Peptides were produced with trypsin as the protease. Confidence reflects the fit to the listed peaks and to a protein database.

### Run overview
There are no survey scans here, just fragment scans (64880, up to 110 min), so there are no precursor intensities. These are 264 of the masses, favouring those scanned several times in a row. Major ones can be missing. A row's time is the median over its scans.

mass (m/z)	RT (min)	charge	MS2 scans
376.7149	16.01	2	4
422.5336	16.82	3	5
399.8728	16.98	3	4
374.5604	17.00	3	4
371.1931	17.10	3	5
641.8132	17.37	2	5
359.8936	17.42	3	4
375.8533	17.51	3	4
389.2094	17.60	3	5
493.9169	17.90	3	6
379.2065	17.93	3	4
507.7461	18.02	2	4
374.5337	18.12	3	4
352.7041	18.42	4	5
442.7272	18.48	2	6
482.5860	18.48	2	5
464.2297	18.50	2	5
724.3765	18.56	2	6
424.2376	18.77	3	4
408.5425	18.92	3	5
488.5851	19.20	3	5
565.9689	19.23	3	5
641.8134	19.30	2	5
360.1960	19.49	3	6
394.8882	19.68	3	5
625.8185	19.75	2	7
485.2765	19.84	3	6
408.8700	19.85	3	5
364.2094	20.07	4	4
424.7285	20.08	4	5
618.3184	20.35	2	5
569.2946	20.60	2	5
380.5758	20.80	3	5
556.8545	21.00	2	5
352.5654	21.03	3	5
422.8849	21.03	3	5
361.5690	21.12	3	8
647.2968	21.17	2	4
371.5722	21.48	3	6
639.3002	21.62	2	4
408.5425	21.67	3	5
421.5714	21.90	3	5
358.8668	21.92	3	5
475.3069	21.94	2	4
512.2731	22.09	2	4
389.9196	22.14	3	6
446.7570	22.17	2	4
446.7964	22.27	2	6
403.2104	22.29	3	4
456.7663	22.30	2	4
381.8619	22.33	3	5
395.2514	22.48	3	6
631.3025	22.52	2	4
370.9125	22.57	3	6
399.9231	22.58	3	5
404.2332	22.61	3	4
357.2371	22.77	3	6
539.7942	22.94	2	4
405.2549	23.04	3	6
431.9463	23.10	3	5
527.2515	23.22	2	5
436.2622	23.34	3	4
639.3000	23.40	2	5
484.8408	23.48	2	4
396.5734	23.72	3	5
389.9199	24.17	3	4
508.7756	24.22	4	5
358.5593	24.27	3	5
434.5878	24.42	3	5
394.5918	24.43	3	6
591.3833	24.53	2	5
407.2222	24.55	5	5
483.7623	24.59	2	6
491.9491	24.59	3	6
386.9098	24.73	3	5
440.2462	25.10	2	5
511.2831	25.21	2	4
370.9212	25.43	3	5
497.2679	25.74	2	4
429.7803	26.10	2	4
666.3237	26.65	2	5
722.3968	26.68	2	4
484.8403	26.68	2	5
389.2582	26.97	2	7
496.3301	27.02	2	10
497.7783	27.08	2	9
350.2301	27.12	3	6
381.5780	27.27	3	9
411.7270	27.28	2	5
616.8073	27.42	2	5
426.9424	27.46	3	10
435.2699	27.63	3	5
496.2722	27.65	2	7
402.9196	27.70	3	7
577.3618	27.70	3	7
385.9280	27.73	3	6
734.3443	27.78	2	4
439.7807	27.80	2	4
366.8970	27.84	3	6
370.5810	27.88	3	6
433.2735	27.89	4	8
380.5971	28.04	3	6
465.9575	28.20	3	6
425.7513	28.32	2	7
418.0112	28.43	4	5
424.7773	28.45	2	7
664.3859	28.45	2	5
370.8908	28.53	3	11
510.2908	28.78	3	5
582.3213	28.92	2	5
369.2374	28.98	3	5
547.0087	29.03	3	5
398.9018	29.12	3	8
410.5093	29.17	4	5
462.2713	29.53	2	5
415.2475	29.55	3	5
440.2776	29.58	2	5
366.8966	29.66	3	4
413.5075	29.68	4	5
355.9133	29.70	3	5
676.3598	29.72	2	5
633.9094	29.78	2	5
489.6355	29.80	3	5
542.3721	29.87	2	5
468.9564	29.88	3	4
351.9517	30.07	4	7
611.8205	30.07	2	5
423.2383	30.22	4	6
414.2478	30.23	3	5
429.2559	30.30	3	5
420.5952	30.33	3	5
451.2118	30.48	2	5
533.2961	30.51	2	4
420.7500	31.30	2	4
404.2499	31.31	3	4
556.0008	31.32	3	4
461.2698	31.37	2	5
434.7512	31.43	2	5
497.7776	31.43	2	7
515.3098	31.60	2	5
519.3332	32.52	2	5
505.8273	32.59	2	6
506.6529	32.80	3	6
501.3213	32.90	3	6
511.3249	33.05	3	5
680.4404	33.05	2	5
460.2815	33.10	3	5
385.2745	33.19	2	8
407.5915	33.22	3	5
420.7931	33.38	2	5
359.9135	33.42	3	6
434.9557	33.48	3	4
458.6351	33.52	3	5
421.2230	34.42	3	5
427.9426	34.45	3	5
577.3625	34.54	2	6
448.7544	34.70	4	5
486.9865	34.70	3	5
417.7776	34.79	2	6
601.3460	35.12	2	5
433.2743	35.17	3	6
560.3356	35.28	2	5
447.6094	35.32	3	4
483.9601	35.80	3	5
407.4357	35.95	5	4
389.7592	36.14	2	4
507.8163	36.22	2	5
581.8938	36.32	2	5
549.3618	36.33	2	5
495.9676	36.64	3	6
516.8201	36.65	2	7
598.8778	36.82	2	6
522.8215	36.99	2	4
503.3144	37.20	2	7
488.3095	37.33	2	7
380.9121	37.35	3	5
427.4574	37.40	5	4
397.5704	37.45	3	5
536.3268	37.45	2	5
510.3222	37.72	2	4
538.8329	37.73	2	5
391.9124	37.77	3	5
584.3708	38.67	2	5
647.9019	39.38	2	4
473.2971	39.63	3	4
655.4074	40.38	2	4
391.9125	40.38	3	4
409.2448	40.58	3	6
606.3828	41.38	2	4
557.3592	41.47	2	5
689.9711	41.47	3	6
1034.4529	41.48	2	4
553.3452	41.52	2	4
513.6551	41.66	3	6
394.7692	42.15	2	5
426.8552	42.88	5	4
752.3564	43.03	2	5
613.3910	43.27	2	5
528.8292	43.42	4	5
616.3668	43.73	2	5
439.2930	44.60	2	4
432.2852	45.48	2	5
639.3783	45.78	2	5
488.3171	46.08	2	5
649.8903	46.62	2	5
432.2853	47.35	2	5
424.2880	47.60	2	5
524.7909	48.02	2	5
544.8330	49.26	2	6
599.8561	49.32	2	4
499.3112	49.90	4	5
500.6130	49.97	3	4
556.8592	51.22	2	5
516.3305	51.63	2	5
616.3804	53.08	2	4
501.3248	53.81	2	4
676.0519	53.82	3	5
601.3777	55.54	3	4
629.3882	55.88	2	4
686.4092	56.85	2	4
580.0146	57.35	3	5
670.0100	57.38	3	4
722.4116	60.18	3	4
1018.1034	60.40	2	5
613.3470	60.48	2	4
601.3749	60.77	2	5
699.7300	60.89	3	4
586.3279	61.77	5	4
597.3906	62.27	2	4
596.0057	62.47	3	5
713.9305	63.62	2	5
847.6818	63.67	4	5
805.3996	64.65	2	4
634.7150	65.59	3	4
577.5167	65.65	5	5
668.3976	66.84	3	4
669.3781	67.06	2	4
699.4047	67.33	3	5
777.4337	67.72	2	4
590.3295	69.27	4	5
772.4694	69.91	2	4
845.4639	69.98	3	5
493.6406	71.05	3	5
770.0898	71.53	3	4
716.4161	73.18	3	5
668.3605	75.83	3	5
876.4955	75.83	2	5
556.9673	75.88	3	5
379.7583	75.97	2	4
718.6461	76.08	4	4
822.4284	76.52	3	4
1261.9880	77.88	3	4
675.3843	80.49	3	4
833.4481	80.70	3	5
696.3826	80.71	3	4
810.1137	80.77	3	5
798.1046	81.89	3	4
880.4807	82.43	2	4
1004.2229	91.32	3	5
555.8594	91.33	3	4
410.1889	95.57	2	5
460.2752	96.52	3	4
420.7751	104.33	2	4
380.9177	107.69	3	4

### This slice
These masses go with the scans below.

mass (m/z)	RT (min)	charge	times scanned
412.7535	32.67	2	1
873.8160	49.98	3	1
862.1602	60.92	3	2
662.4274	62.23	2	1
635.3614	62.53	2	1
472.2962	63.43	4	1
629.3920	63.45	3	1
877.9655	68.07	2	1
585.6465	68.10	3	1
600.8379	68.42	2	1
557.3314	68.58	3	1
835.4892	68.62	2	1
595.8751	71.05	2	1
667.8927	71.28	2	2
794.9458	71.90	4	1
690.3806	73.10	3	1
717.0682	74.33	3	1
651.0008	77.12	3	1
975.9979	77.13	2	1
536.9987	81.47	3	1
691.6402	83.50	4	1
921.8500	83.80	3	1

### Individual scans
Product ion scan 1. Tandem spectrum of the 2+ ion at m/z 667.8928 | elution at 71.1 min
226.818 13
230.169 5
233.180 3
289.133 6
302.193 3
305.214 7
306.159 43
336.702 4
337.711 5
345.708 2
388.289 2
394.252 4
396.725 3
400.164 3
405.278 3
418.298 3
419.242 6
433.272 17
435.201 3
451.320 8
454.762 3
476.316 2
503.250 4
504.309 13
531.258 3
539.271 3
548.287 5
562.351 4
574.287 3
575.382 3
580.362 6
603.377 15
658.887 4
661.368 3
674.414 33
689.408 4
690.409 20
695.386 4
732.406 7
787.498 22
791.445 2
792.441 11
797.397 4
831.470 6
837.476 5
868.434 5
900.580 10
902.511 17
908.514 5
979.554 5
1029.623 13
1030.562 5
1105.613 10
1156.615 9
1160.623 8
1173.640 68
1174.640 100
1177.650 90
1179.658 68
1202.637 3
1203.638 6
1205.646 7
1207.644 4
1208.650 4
Peptide matches:
1. [+304.2071]-QAVAILEMR, probability 0.99
Assigned peaks: 306.159 [y2]; 435.201 [y3]; 548.287 [y4]; 661.368 [y5]; 732.406 [y6]; 831.470 [y7]; 902.511 [y8]; 433.272 [b1]; 504.309 [b2]; 603.377 [b3]; 674.414 [b4]; 787.498 [b5]; 900.580 [b6]; 1029.623 [b7]; 289.133 [y2-NH3]; 531.258 [y4-NH3]; 405.278 [a1]; 476.316 [a2]; 575.382 [a3]; 658.887 [prec-H2O²⁺]; 305.214 [intact tag]
Likely interfering peptide: [+304.2071]-LGSQFAAMTPDEK[+304.2071], 3+, precursor 668.36. Ions: 451.320 [y1]; 562.351 [b3]; 580.362 [y2]; 690.409 [b4]; 695.386 [y3]; 792.441 [y4]; 837.476 [b5]; 908.514 [b6]; 979.554 [b7]

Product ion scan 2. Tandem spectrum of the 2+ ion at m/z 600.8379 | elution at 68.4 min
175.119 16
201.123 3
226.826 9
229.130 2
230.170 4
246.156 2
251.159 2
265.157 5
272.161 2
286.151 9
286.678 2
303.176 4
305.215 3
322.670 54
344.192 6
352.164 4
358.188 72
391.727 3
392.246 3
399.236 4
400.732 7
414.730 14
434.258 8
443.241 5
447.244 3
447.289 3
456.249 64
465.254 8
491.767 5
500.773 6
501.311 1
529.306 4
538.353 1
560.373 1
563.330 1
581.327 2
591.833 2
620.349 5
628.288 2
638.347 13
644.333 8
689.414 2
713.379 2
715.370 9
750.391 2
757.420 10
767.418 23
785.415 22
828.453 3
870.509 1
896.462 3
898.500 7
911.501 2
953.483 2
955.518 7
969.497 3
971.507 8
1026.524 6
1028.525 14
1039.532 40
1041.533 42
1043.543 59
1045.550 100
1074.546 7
Peptide matches:
1. [+304.2071]-EFGFIGAR, probability 0.99
Assigned peaks: 175.119 [y1]; 246.156 [y2]; 303.176 [y3]; 563.330 [y5]; 620.349 [y6]; 767.418 [y7]; 434.258 [b1]; 581.327 [b2]; 638.347 [b3]; 785.415 [b4]; 898.500 [b5]; 955.518 [b6]; 229.130 [y2-NH3]; 286.151 [y3-NH3]; 399.236 [y4-NH3]; 750.391 [y7-NH3]; 757.420 [a4]; 870.509 [a5]; 591.833 [prec-H2O²⁺]; 305.215 [intact tag]

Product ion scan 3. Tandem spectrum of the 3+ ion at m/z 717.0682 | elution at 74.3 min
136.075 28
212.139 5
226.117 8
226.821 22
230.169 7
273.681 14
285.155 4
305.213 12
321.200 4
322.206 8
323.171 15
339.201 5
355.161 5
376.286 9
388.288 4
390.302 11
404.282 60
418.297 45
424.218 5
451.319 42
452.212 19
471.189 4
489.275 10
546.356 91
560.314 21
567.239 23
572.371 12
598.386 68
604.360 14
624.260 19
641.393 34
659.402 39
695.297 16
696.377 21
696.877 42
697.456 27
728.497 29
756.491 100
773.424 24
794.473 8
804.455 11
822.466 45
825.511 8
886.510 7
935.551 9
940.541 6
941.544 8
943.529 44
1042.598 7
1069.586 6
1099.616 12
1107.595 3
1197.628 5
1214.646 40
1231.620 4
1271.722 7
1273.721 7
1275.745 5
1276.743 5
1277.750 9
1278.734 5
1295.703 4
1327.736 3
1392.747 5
Peptide matches:
1. [+304.2071]-VPASYIN[+0.9840]GVGLNVASVQR, probability 0.99
Assigned peaks: 489.275 [y4]; 560.314 [y5]; 773.424 [y7]; 886.510 [y8]; 943.529 [y9]; 1042.598 [y10]; 1099.616 [y11]; 1214.646 [y12]; 1327.736 [y13]; 404.282 [b1]; 572.371 [b3]; 659.402 [b4]; 822.466 [b5]; 935.551 [b6]; 1107.595 [b8]; 1197.628 [y12-NH3]; 641.393 [b4-H2O]; 804.455 [b5-H2O]; 376.286 [a1]; 794.473 [a5]; 285.155 [int GLN]; 136.075 [imm Y]; 305.213 [intact tag]

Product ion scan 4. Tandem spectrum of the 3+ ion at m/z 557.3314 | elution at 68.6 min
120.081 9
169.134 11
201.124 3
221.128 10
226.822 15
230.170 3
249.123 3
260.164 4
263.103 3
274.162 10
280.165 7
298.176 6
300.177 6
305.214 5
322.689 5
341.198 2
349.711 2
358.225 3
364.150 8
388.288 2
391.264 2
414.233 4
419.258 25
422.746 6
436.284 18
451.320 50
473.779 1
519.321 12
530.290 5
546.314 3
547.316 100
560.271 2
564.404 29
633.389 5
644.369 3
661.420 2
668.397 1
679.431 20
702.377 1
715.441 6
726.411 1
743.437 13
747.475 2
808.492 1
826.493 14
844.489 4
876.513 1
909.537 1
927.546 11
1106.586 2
Peptide matches:
1. [+304.2071]-NQPVTFDLK[+304.2071], probability 0.99
Assigned peaks: 451.320 [y1]; 564.404 [y2]; 679.431 [y3]; 826.493 [y4]; 927.546 [y5]; 419.258 [b1]; 547.316 [b2]; 644.369 [b3]; 743.437 [b4]; 844.489 [b5]; 1106.586 [b7]; 661.420 [y3-H2O]; 808.492 [y4-H2O]; 909.537 [y5-H2O]; 530.290 [b2-NH3]; 726.411 [b4-NH3]; 391.264 [a1]; 519.321 [a2]; 715.441 [a4]; 201.124 [int VT]; 221.128 [int TF-CO]; 249.123 [int TF]; 263.103 [int FD]; 280.165 [int PVT-H2O]; 298.176 [int PVT]; 364.150 [int TFD]; 560.271 [int PVTFD]; 120.081 [imm F]; 305.214 [intact tag]

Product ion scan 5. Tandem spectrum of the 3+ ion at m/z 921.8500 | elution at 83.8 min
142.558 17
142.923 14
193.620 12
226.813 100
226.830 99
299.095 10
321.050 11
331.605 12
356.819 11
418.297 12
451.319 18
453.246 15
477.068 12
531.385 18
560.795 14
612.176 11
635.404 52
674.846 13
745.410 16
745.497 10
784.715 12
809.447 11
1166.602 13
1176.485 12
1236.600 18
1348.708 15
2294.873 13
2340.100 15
Peptide matches:
1. [+304.2071]-LIGSDDQSDIALLQIQNPSK[+304.2071], probability 0.90
Assigned peaks: 451.319 [y1]; 635.404 [y3]; 418.297 [b1]; 531.385 [b2]

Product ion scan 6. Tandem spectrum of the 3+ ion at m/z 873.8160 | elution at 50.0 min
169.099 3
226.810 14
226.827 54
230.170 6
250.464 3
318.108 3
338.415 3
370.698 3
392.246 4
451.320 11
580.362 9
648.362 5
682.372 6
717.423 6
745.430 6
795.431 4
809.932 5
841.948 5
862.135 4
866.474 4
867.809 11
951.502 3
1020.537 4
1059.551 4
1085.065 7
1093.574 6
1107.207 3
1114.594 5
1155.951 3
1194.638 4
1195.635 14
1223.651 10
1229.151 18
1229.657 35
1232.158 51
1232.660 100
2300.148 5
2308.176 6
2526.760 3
Peptide matches:
1. [+304.2071]-SAGGAFANINRPVSGPTHEK[+304.2071] via the M+1 peak, probability 0.90
Assigned peaks: 451.320 [y1]; 580.362 [y2]; 717.423 [y3]; 392.246 [b1]; 648.362 [b5]; 795.431 [b6]; 866.474 [b7]; 682.372 [b11²⁺]; 951.502 [b17²⁺]; 867.809 [prec-NH3³⁺]

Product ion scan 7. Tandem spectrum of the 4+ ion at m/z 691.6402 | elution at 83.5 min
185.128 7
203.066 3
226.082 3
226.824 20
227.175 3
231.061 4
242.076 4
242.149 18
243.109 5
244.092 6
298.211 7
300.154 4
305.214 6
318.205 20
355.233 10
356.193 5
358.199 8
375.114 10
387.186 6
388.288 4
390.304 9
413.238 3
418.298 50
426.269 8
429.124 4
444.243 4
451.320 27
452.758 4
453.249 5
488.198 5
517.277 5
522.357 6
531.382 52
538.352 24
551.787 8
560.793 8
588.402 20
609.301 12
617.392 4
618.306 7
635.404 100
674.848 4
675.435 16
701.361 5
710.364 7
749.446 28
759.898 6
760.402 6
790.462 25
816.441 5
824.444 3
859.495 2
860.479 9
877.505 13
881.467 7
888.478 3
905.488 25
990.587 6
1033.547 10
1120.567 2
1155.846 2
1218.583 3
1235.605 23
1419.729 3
The same neutral mass as scan 5, at another charge and at about the same time. The peaks in common include that scan's b1, b2, y1 and y3.
Peptide matches:
1. [+304.2071]-LIGSDDQSDIALLQIQNPSK[+304.2071], probability 0.99
Assigned peaks: 451.320 [y1]; 538.352 [y2]; 635.404 [y3]; 318.205 [y3²⁺]; 749.446 [y4]; 877.505 [y5]; 990.587 [y6]; 418.298 [b1]; 531.382 [b2]; 588.402 [b3]; 675.435 [b4]; 790.462 [b5]; 905.488 [b6]; 1033.547 [b7]; 1235.605 [b9]; 1419.729 [b11]; 617.392 [y3-H2O]; 859.495 [y5-H2O]; 860.479 [y5-NH3]; 1218.583 [b9-NH3]; 390.304 [a1]; 185.128 [int IA]; 203.066 [int SD]; 227.175 [int LL]; 231.061 [int DD]; 242.149 [int LQ]; 243.109 [int QN]; 244.092 [int DQ]; 298.211 [int IAL]; 300.154 [int DIA]; 355.233 [int LLQ]; 356.193 [int IQN]; 375.114 [int GSDD]; 387.186 [int SDIA]; 413.238 [int DIAL]; 426.269 [int ALLQ]; 305.214 [intact tag]

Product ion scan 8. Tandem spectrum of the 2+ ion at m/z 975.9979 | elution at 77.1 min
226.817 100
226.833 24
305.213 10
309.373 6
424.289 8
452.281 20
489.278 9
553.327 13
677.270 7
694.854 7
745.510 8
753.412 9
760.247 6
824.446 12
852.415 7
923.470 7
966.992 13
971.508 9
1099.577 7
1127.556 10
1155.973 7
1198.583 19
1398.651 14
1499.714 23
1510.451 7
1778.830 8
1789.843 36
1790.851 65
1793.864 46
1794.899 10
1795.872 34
Peptide matches:
1. [+304.2071]-FTAEAFQFSETNVR, probability 0.99
Assigned peaks: 489.278 [y4]; 852.415 [y7]; 1127.556 [y9]; 1198.583 [y10]; 1398.651 [y12]; 1499.714 [y13]; 452.281 [b1]; 553.327 [b2]; 753.412 [b4]; 824.446 [b5]; 971.508 [b6]; 1099.577 [b7]; 424.289 [a1]; 966.992 [prec-H2O²⁺]; 305.213 [intact tag]

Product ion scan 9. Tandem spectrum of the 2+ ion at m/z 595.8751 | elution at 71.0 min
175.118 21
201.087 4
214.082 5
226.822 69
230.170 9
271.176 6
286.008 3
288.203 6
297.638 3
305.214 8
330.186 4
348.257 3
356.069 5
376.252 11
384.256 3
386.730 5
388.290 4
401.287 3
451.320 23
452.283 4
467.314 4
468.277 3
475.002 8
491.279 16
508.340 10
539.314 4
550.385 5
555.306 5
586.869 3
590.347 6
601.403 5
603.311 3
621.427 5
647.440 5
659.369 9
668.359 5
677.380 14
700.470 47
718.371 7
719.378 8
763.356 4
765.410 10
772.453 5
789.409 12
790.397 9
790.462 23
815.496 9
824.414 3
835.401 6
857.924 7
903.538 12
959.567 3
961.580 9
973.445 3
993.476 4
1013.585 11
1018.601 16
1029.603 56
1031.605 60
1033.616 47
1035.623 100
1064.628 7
Peptide matches:
1. [+304.2071]-ADVSLILR, probability 0.99
Assigned peaks: 175.118 [y1]; 288.203 [y2]; 401.287 [y3]; 601.403 [y5]; 700.470 [y6]; 815.496 [y7]; 376.252 [b1]; 491.279 [b2]; 590.347 [b3]; 677.380 [b4]; 790.462 [b5]; 271.176 [y2-NH3]; 384.256 [y3-NH3]; 659.369 [b4-H2O]; 772.453 [b5-H2O]; 348.257 [a1]; 586.869 [prec-H2O²⁺]; 305.214 [intact tag]

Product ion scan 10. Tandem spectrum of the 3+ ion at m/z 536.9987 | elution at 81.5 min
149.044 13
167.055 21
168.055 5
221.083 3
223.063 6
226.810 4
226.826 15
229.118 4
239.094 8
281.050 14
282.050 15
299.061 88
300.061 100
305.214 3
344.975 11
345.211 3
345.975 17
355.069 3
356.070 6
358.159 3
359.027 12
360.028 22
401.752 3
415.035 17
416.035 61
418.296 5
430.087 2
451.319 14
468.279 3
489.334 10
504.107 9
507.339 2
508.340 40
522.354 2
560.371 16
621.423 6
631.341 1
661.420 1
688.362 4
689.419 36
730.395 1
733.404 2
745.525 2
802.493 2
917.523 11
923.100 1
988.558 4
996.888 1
Peptide matches:
1. [+304.2071]-LAAELDALGK[+304.2071], probability 0.99
Assigned peaks: 451.319 [y1]; 508.340 [y2]; 621.423 [y3]; 418.296 [b1]; 489.334 [b2]; 560.371 [b3]; 689.419 [b4]; 802.493 [b5]; 917.523 [b6]; 988.558 [b7]; 661.420 [a4]; 358.159 [int ELD]; 305.214 [intact tag]

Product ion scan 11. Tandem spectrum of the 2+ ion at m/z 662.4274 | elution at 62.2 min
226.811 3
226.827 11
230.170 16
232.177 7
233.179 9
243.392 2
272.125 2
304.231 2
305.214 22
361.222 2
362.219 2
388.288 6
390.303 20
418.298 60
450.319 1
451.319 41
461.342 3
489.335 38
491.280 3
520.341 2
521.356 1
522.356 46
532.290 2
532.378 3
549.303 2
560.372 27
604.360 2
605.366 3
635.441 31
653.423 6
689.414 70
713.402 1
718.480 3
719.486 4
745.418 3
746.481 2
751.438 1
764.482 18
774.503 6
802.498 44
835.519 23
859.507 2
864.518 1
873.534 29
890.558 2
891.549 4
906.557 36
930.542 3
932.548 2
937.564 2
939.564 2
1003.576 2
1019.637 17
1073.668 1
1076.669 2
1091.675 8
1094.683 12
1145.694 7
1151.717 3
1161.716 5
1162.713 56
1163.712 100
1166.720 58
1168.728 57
Peptide matches:
1. [+304.2071]-LAAEIAK[+304.2071], probability 0.95
Assigned peaks: 451.319 [y1]; 522.356 [y2]; 635.441 [y3]; 764.482 [y4]; 835.519 [y5]; 906.557 [y6]; 418.298 [b1]; 489.335 [b2]; 560.372 [b3]; 689.414 [b4]; 802.498 [b5]; 873.534 [b6]; 390.303 [a1]; 461.342 [a2]; 532.378 [a3]; 774.503 [a5]; 653.423 [prec-H2O²⁺]; 272.125 [int AAE]; 305.214 [intact tag]

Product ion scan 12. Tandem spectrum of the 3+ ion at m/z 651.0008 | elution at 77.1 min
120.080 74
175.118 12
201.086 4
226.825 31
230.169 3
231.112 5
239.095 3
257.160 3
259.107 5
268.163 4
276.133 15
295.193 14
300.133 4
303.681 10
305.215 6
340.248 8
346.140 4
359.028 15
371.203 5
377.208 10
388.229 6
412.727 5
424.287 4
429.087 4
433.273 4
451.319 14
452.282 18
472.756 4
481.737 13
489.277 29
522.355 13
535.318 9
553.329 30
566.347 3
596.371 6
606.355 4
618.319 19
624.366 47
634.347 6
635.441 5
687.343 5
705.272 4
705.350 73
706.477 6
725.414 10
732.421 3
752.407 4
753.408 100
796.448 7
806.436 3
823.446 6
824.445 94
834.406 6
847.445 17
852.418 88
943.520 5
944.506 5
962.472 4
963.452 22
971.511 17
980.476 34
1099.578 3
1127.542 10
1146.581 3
The same neutral mass as scan 8, in a different charge state and at about the same time. The peaks in common include scan 8's b2, b4, b5, b6, b7, y4, y7 and y9.
Peptide matches:
1. [+304.2071]-FTAEAFQFSETNVR, probability 0.99
Assigned peaks: 175.118 [y1]; 388.229 [y3]; 489.277 [y4]; 618.319 [y5]; 705.350 [y6]; 852.418 [y7]; 980.476 [y8]; 1127.542 [y9]; 452.282 [b1]; 553.329 [b2]; 624.366 [b3]; 753.408 [b4]; 824.445 [b5]; 971.511 [b6]; 1099.578 [b7]; 257.160 [y2-NH3]; 371.203 [y3-NH3]; 687.343 [y6-H2O]; 834.406 [y7-H2O]; 962.472 [y8-H2O]; 963.452 [y8-NH3]; 481.737 [y8-H2O²⁺]; 535.318 [b2-H2O]; 606.355 [b3-H2O]; 806.436 [b5-H2O]; 424.287 [a1]; 596.371 [a3]; 725.414 [a4]; 796.448 [a5]; 943.520 [a6]; 201.086 [int AE]; 276.133 [int FQ]; 120.080 [imm F]; 305.215 [intact tag]

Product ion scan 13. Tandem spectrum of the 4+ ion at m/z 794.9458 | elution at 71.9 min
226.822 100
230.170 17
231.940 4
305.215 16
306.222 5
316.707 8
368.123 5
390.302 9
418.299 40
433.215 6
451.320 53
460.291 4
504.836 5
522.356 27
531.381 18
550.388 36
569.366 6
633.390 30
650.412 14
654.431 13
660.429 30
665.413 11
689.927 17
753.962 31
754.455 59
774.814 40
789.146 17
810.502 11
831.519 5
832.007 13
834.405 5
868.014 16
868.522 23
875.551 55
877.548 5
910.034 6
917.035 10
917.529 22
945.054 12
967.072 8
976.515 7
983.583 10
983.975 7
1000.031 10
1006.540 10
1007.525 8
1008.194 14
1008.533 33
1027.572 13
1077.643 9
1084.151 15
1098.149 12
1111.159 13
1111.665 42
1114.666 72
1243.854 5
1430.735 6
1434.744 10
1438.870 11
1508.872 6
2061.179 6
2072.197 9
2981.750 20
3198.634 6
Peptide matches:
1. [+304.2071]-GIK[+304.2071]TEQLQLDTAM[+15.9949]WDTAQAK[+304.2071], probability 0.90
Assigned peaks: 451.320 [y1]; 522.356 [y2]; 650.412 [y3]; 504.836 [b4²⁺]; 569.366 [b5²⁺]; 633.390 [b6²⁺]; 689.927 [b7²⁺]; 753.962 [b8²⁺]; 810.502 [b9²⁺]; 868.014 [b10²⁺]; 1027.572 [b13²⁺]; 910.034 [b11-NH3²⁺]; 945.054 [b12-H2O²⁺]; 305.215 [intact tag]; 868.522 [b10²⁺ iso1]

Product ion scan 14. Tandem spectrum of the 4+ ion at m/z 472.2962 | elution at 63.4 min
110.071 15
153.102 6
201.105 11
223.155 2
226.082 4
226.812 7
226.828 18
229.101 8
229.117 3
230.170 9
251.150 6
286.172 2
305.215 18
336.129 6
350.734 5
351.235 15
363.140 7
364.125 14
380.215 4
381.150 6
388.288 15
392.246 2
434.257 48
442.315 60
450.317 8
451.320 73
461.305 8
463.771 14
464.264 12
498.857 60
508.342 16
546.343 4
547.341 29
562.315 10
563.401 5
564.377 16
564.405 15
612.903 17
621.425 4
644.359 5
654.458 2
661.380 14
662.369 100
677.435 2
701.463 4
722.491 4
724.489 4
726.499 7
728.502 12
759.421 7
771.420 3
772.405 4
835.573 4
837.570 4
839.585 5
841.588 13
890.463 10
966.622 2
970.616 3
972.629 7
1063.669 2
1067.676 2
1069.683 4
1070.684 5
Peptide matches:
1. [+304.2071]-ELDPMIK[+304.2071]K[+304.2071], probability 0.50
2. [+304.2071]-ELDPMLK[+304.2071]K[+304.2071], probability 0.50
Leucine and isoleucine cannot be told apart here.
Assigned peaks (top candidate): 451.320 [y1]; 442.315 [y2²⁺]; 498.857 [y3²⁺]; 564.377 [y4²⁺]; 612.903 [y5²⁺]; 434.257 [b1]; 547.341 [b2]; 662.369 [b3]; 759.421 [b4]; 890.463 [b5]; 644.359 [b3-H2O]; 201.105 [int PM-CO]; 229.101 [int PM]; 229.117 [int LD]; 677.435 [int MIK[+304.2071]]; 305.215 [intact tag]

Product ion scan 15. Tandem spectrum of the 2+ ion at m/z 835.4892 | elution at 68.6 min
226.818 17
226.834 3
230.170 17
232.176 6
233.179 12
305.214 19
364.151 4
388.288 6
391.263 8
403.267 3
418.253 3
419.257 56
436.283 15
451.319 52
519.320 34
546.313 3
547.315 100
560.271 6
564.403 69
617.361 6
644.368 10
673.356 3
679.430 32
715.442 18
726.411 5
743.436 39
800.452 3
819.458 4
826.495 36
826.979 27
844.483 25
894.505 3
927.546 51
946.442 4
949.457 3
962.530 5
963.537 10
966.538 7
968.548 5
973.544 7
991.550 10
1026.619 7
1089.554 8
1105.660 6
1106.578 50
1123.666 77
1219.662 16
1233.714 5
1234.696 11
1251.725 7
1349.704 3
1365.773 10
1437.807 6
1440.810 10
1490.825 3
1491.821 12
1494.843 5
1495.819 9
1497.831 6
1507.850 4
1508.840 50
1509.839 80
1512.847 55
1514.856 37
Same neutral mass as scan 4, in a different charge state and at about the same time. Recurring here: that scan's b4, b5, b7, y1, y2, y3, y4 and y5.
Peptide matches:
1. [+304.2071]-NQPVTFDLK[+304.2071], probability 0.99
Assigned peaks: 451.319 [y1]; 564.403 [y2]; 679.430 [y3]; 826.495 [y4]; 927.546 [y5]; 1026.619 [y6]; 1123.666 [y7]; 1251.725 [y8]; 419.257 [b1]; 547.315 [b2]; 644.368 [b3]; 743.436 [b4]; 844.483 [b5]; 991.550 [b6]; 1106.578 [b7]; 1219.662 [b8]; 1105.660 [y7-H2O]; 1233.714 [y8-H2O]; 1234.696 [y8-NH3]; 617.361 [y8-H2O²⁺]; 726.411 [b4-NH3]; 973.544 [b6-H2O]; 1089.554 [b7-NH3]; 391.263 [a1]; 519.320 [a2]; 715.442 [a4]; 826.979 [prec-NH3²⁺]; 364.151 [int TFD]; 560.271 [int PVTFD]; 673.356 [int PVTFDL]; 305.214 [intact tag]

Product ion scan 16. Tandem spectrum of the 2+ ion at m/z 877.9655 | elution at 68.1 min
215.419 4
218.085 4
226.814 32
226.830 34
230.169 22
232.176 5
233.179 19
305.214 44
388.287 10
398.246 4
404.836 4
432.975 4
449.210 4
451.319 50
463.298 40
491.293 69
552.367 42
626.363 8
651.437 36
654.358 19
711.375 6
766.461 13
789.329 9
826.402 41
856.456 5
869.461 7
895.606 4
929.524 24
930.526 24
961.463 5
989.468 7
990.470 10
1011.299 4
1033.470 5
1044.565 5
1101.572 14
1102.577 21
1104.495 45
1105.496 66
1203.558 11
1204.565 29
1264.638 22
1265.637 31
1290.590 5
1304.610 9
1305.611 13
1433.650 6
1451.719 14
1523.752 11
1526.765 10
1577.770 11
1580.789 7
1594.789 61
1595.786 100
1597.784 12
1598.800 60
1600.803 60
Peptide matches:
1. [+304.2071]-WYGDYDVTK[+304.2071], probability 0.99
Assigned peaks: 451.319 [y1]; 552.367 [y2]; 651.437 [y3]; 766.461 [y4]; 929.524 [y5]; 1101.572 [y7]; 1264.638 [y8]; 491.293 [b1]; 654.358 [b2]; 711.375 [b3]; 826.402 [b4]; 989.468 [b5]; 1104.495 [b6]; 1203.558 [b7]; 1304.610 [b8]; 463.298 [a1]; 626.363 [a2]; 305.214 [intact tag]; 930.526 [y5 iso1]; 1265.637 [y8 iso1]; 1305.611 [b8 iso1]

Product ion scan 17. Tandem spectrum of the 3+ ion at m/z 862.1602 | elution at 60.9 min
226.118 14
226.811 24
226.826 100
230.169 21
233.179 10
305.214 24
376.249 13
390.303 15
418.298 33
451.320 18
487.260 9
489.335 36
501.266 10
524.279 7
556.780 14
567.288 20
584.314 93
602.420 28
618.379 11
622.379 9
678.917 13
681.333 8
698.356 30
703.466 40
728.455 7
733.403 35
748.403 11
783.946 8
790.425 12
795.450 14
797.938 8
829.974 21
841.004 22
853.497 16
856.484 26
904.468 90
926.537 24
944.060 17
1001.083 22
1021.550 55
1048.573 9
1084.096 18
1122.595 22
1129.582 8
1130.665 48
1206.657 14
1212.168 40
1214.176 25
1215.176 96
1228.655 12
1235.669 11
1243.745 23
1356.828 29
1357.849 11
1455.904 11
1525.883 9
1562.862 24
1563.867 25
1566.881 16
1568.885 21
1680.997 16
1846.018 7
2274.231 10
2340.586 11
Peptide matches:
1. [+304.2071]-IAEDGNPQVLIK[+304.2071]NPPSQR, probability 0.99
Assigned peaks: 487.260 [y4]; 584.314 [y5]; 698.356 [y6]; 1130.665 [y7]; 1243.745 [y8]; 622.379 [y8²⁺]; 1356.828 [y9]; 678.917 [y9²⁺]; 1455.904 [y10]; 728.455 [y10²⁺]; 1680.997 [y12]; 841.004 [y12²⁺]; 926.537 [y14²⁺]; 1048.573 [y16²⁺]; 1084.096 [y17²⁺]; 418.298 [b1]; 489.335 [b2]; 618.379 [b3]; 733.403 [b4]; 790.425 [b5]; 904.468 [b6]; 1129.582 [b8]; 1228.655 [b9]; 944.060 [b12²⁺]; 1001.083 [b13²⁺]; 567.288 [y5-NH3]; 681.333 [y6-NH3]; 390.303 [a1]; 856.484 [prec-NH3³⁺]; 226.118 [int PQ]; 305.214 [intact tag]

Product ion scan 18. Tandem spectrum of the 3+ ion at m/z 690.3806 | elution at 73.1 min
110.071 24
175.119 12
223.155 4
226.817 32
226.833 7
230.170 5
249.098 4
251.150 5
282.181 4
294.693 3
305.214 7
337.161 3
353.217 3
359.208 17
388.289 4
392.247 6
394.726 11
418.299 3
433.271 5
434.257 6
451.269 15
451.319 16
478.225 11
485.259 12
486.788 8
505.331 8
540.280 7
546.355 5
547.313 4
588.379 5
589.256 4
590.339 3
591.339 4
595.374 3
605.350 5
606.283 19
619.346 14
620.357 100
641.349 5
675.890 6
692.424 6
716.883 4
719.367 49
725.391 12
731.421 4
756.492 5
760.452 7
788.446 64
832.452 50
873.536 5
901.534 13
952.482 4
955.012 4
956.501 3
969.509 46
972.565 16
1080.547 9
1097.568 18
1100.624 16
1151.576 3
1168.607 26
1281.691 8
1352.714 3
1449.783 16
Peptide matches:
1. [+304.2071]-SLDPALAQHLLQSSER, probability 0.99
Assigned peaks: 175.119 [y1]; 478.225 [y4]; 606.283 [y5]; 719.367 [y6]; 832.452 [y7]; 969.509 [y8]; 485.259 [y8²⁺]; 1097.568 [y9]; 1168.607 [y10]; 1281.691 [y11]; 641.349 [y11²⁺]; 1449.783 [y13]; 725.391 [y13²⁺]; 392.247 [b1]; 505.331 [b2]; 620.357 [b3]; 788.446 [b5]; 901.534 [b6]; 972.565 [b7]; 1100.624 [b8]; 619.346 [b9²⁺]; 675.890 [b10²⁺]; 589.256 [y5-NH3]; 952.482 [y8-NH3]; 1080.547 [y9-NH3]; 540.280 [y9-H2O²⁺]; 1151.576 [y10-NH3]; 716.883 [y13-NH3²⁺]; 760.452 [a5]; 873.536 [a6]; 223.155 [int HL-CO]; 251.150 [int HL]; 282.181 [int PAL]; 337.161 [int AQH]; 353.217 [int PALA]; 110.071 [imm H]; 305.214 [intact tag]

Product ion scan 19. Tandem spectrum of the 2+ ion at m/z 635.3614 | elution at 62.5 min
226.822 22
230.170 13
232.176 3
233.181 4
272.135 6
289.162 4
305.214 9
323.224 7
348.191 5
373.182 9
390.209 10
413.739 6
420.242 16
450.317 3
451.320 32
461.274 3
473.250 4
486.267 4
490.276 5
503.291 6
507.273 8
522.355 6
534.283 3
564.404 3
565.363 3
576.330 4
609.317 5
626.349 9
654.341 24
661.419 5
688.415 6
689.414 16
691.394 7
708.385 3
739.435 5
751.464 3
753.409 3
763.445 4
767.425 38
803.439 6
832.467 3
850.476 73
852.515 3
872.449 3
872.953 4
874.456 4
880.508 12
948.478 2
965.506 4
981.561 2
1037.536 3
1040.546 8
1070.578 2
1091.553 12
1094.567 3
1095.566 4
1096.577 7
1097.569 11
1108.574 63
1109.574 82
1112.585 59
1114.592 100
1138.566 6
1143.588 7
Peptide matches:
1. [+304.2071]-DSFLITGGR, probability 0.99
Assigned peaks: 289.162 [y3]; 390.209 [y4]; 503.291 [y5]; 763.445 [y7]; 850.476 [y8]; 420.242 [b1]; 507.273 [b2]; 654.341 [b3]; 767.425 [b4]; 880.508 [b5]; 981.561 [b6]; 272.135 [y3-NH3]; 373.182 [y4-NH3]; 486.267 [y5-NH3]; 832.467 [y8-H2O]; 739.435 [a4]; 852.515 [a5]; 626.349 [prec-H2O²⁺]; 348.191 [int SFL]; 461.274 [int SFLI]; 305.214 [intact tag]

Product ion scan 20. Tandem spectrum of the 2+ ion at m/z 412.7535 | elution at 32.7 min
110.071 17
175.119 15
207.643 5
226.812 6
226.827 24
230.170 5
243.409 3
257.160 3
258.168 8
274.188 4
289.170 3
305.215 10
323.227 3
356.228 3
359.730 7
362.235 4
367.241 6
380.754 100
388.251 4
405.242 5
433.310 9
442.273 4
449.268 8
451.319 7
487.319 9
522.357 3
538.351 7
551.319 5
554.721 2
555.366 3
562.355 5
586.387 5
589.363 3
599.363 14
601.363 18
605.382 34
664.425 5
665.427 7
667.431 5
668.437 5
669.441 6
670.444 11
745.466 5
Peptide matches: unassigned

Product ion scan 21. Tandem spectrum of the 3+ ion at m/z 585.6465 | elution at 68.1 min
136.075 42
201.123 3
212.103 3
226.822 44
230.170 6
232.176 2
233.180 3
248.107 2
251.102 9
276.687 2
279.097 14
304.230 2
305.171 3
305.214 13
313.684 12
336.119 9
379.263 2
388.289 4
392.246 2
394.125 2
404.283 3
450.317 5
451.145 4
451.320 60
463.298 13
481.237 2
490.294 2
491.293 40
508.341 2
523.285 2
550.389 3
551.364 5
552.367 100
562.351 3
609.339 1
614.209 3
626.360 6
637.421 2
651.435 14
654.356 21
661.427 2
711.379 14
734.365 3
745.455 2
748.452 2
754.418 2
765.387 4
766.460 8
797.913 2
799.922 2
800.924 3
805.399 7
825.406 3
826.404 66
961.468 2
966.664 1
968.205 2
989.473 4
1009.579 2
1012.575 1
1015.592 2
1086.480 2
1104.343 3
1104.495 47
The same neutral mass as scan 16, at another charge and at about the same time. The peaks in common include that scan's b3, b4, b5, b6, y1, y2, y3 and y4.
Peptide matches:
1. [+304.2071]-WYGDYDVTK[+304.2071], probability 0.99
Assigned peaks: 451.320 [y1]; 552.367 [y2]; 276.687 [y2²⁺]; 651.435 [y3]; 766.460 [y4]; 491.293 [b1]; 654.356 [b2]; 711.379 [b3]; 826.404 [b4]; 989.473 [b5]; 1104.495 [b6]; 748.452 [y4-H2O]; 1086.480 [b6-H2O]; 463.298 [a1]; 626.360 [a2]; 961.468 [a5]; 201.123 [int VT]; 251.102 [int DY-CO]; 279.097 [int DY]; 336.119 [int YGD]; 394.125 [int DYD]; 451.145 [int GDYD]; 136.075 [imm Y]; 305.214 [intact tag]

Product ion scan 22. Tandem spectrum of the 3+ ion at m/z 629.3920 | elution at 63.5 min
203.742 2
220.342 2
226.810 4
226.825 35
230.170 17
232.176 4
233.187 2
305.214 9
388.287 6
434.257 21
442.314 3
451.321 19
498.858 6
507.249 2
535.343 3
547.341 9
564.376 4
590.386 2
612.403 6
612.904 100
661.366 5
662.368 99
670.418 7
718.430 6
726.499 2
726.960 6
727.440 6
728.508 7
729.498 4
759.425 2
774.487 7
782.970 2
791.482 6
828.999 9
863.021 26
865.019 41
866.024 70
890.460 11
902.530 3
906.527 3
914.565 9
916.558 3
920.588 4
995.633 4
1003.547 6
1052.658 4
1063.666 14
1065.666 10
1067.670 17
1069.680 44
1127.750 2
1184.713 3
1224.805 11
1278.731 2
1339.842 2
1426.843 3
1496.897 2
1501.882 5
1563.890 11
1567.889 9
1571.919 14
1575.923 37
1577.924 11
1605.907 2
Peptide matches:
1. [+304.2071]-ELDPMIK[+304.2071]K[+304.2071], probability 0.50
2. [+304.2071]-ELDPMLK[+304.2071]K[+304.2071], probability 0.50
Leucine and isoleucine cannot be told apart here.
Assigned peaks (top candidate): 451.321 [y1]; 442.314 [y2²⁺]; 498.858 [y3²⁺]; 1127.750 [y4]; 564.376 [y4²⁺]; 1224.805 [y5]; 612.904 [y5²⁺]; 1339.842 [y6]; 670.418 [y6²⁺]; 726.960 [y7²⁺]; 434.257 [b1]; 547.341 [b2]; 662.368 [b3]; 759.425 [b4]; 890.460 [b5]; 1003.547 [b6]; 718.430 [b7²⁺]; 774.487 [int PMIK[+304.2071]]; 305.214 [intact tag]

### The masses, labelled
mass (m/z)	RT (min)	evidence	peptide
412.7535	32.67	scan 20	unassigned
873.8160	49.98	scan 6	[+304.2071]-SAGGAFANINRPVSGPTHEK[+304.2071] via the M+1 peak
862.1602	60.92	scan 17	[+304.2071]-IAEDGNPQVLIK[+304.2071]NPPSQR
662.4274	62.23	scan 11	[+304.2071]-LAAEIAK[+304.2071]
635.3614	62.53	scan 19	[+304.2071]-DSFLITGGR
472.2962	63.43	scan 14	[+304.2071]-ELDPMIK[+304.2071]K[+304.2071] (I or L uncertain)
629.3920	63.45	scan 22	[+304.2071]-ELDPMIK[+304.2071]K[+304.2071] (I or L uncertain)
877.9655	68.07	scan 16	[+304.2071]-WYGDYDVTK[+304.2071]
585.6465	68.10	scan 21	[+304.2071]-WYGDYDVTK[+304.2071]
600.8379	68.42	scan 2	[+304.2071]-EFGFIGAR
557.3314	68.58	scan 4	[+304.2071]-NQPVTFDLK[+304.2071]
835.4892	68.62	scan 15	[+304.2071]-NQPVTFDLK[+304.2071]
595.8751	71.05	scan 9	[+304.2071]-ADVSLILR
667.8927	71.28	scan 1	[+304.2071]-QAVAILEMR
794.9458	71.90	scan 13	[+304.2071]-GIK[+304.2071]TEQLQLDTAM[+15.9949]WDTAQAK[+304.2071]
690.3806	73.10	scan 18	[+304.2071]-SLDPALAQHLLQSSER
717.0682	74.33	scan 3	[+304.2071]-VPASYIN[+0.9840]GVGLNVASVQR
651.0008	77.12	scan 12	[+304.2071]-FTAEAFQFSETNVR
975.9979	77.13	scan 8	[+304.2071]-FTAEAFQFSETNVR
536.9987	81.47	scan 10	[+304.2071]-LAAELDALGK[+304.2071]
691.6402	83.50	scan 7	[+304.2071]-LIGSDDQSDIALLQIQNPSK[+304.2071]
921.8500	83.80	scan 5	[+304.2071]-LIGSDDQSDIALLQIQNPSK[+304.2071]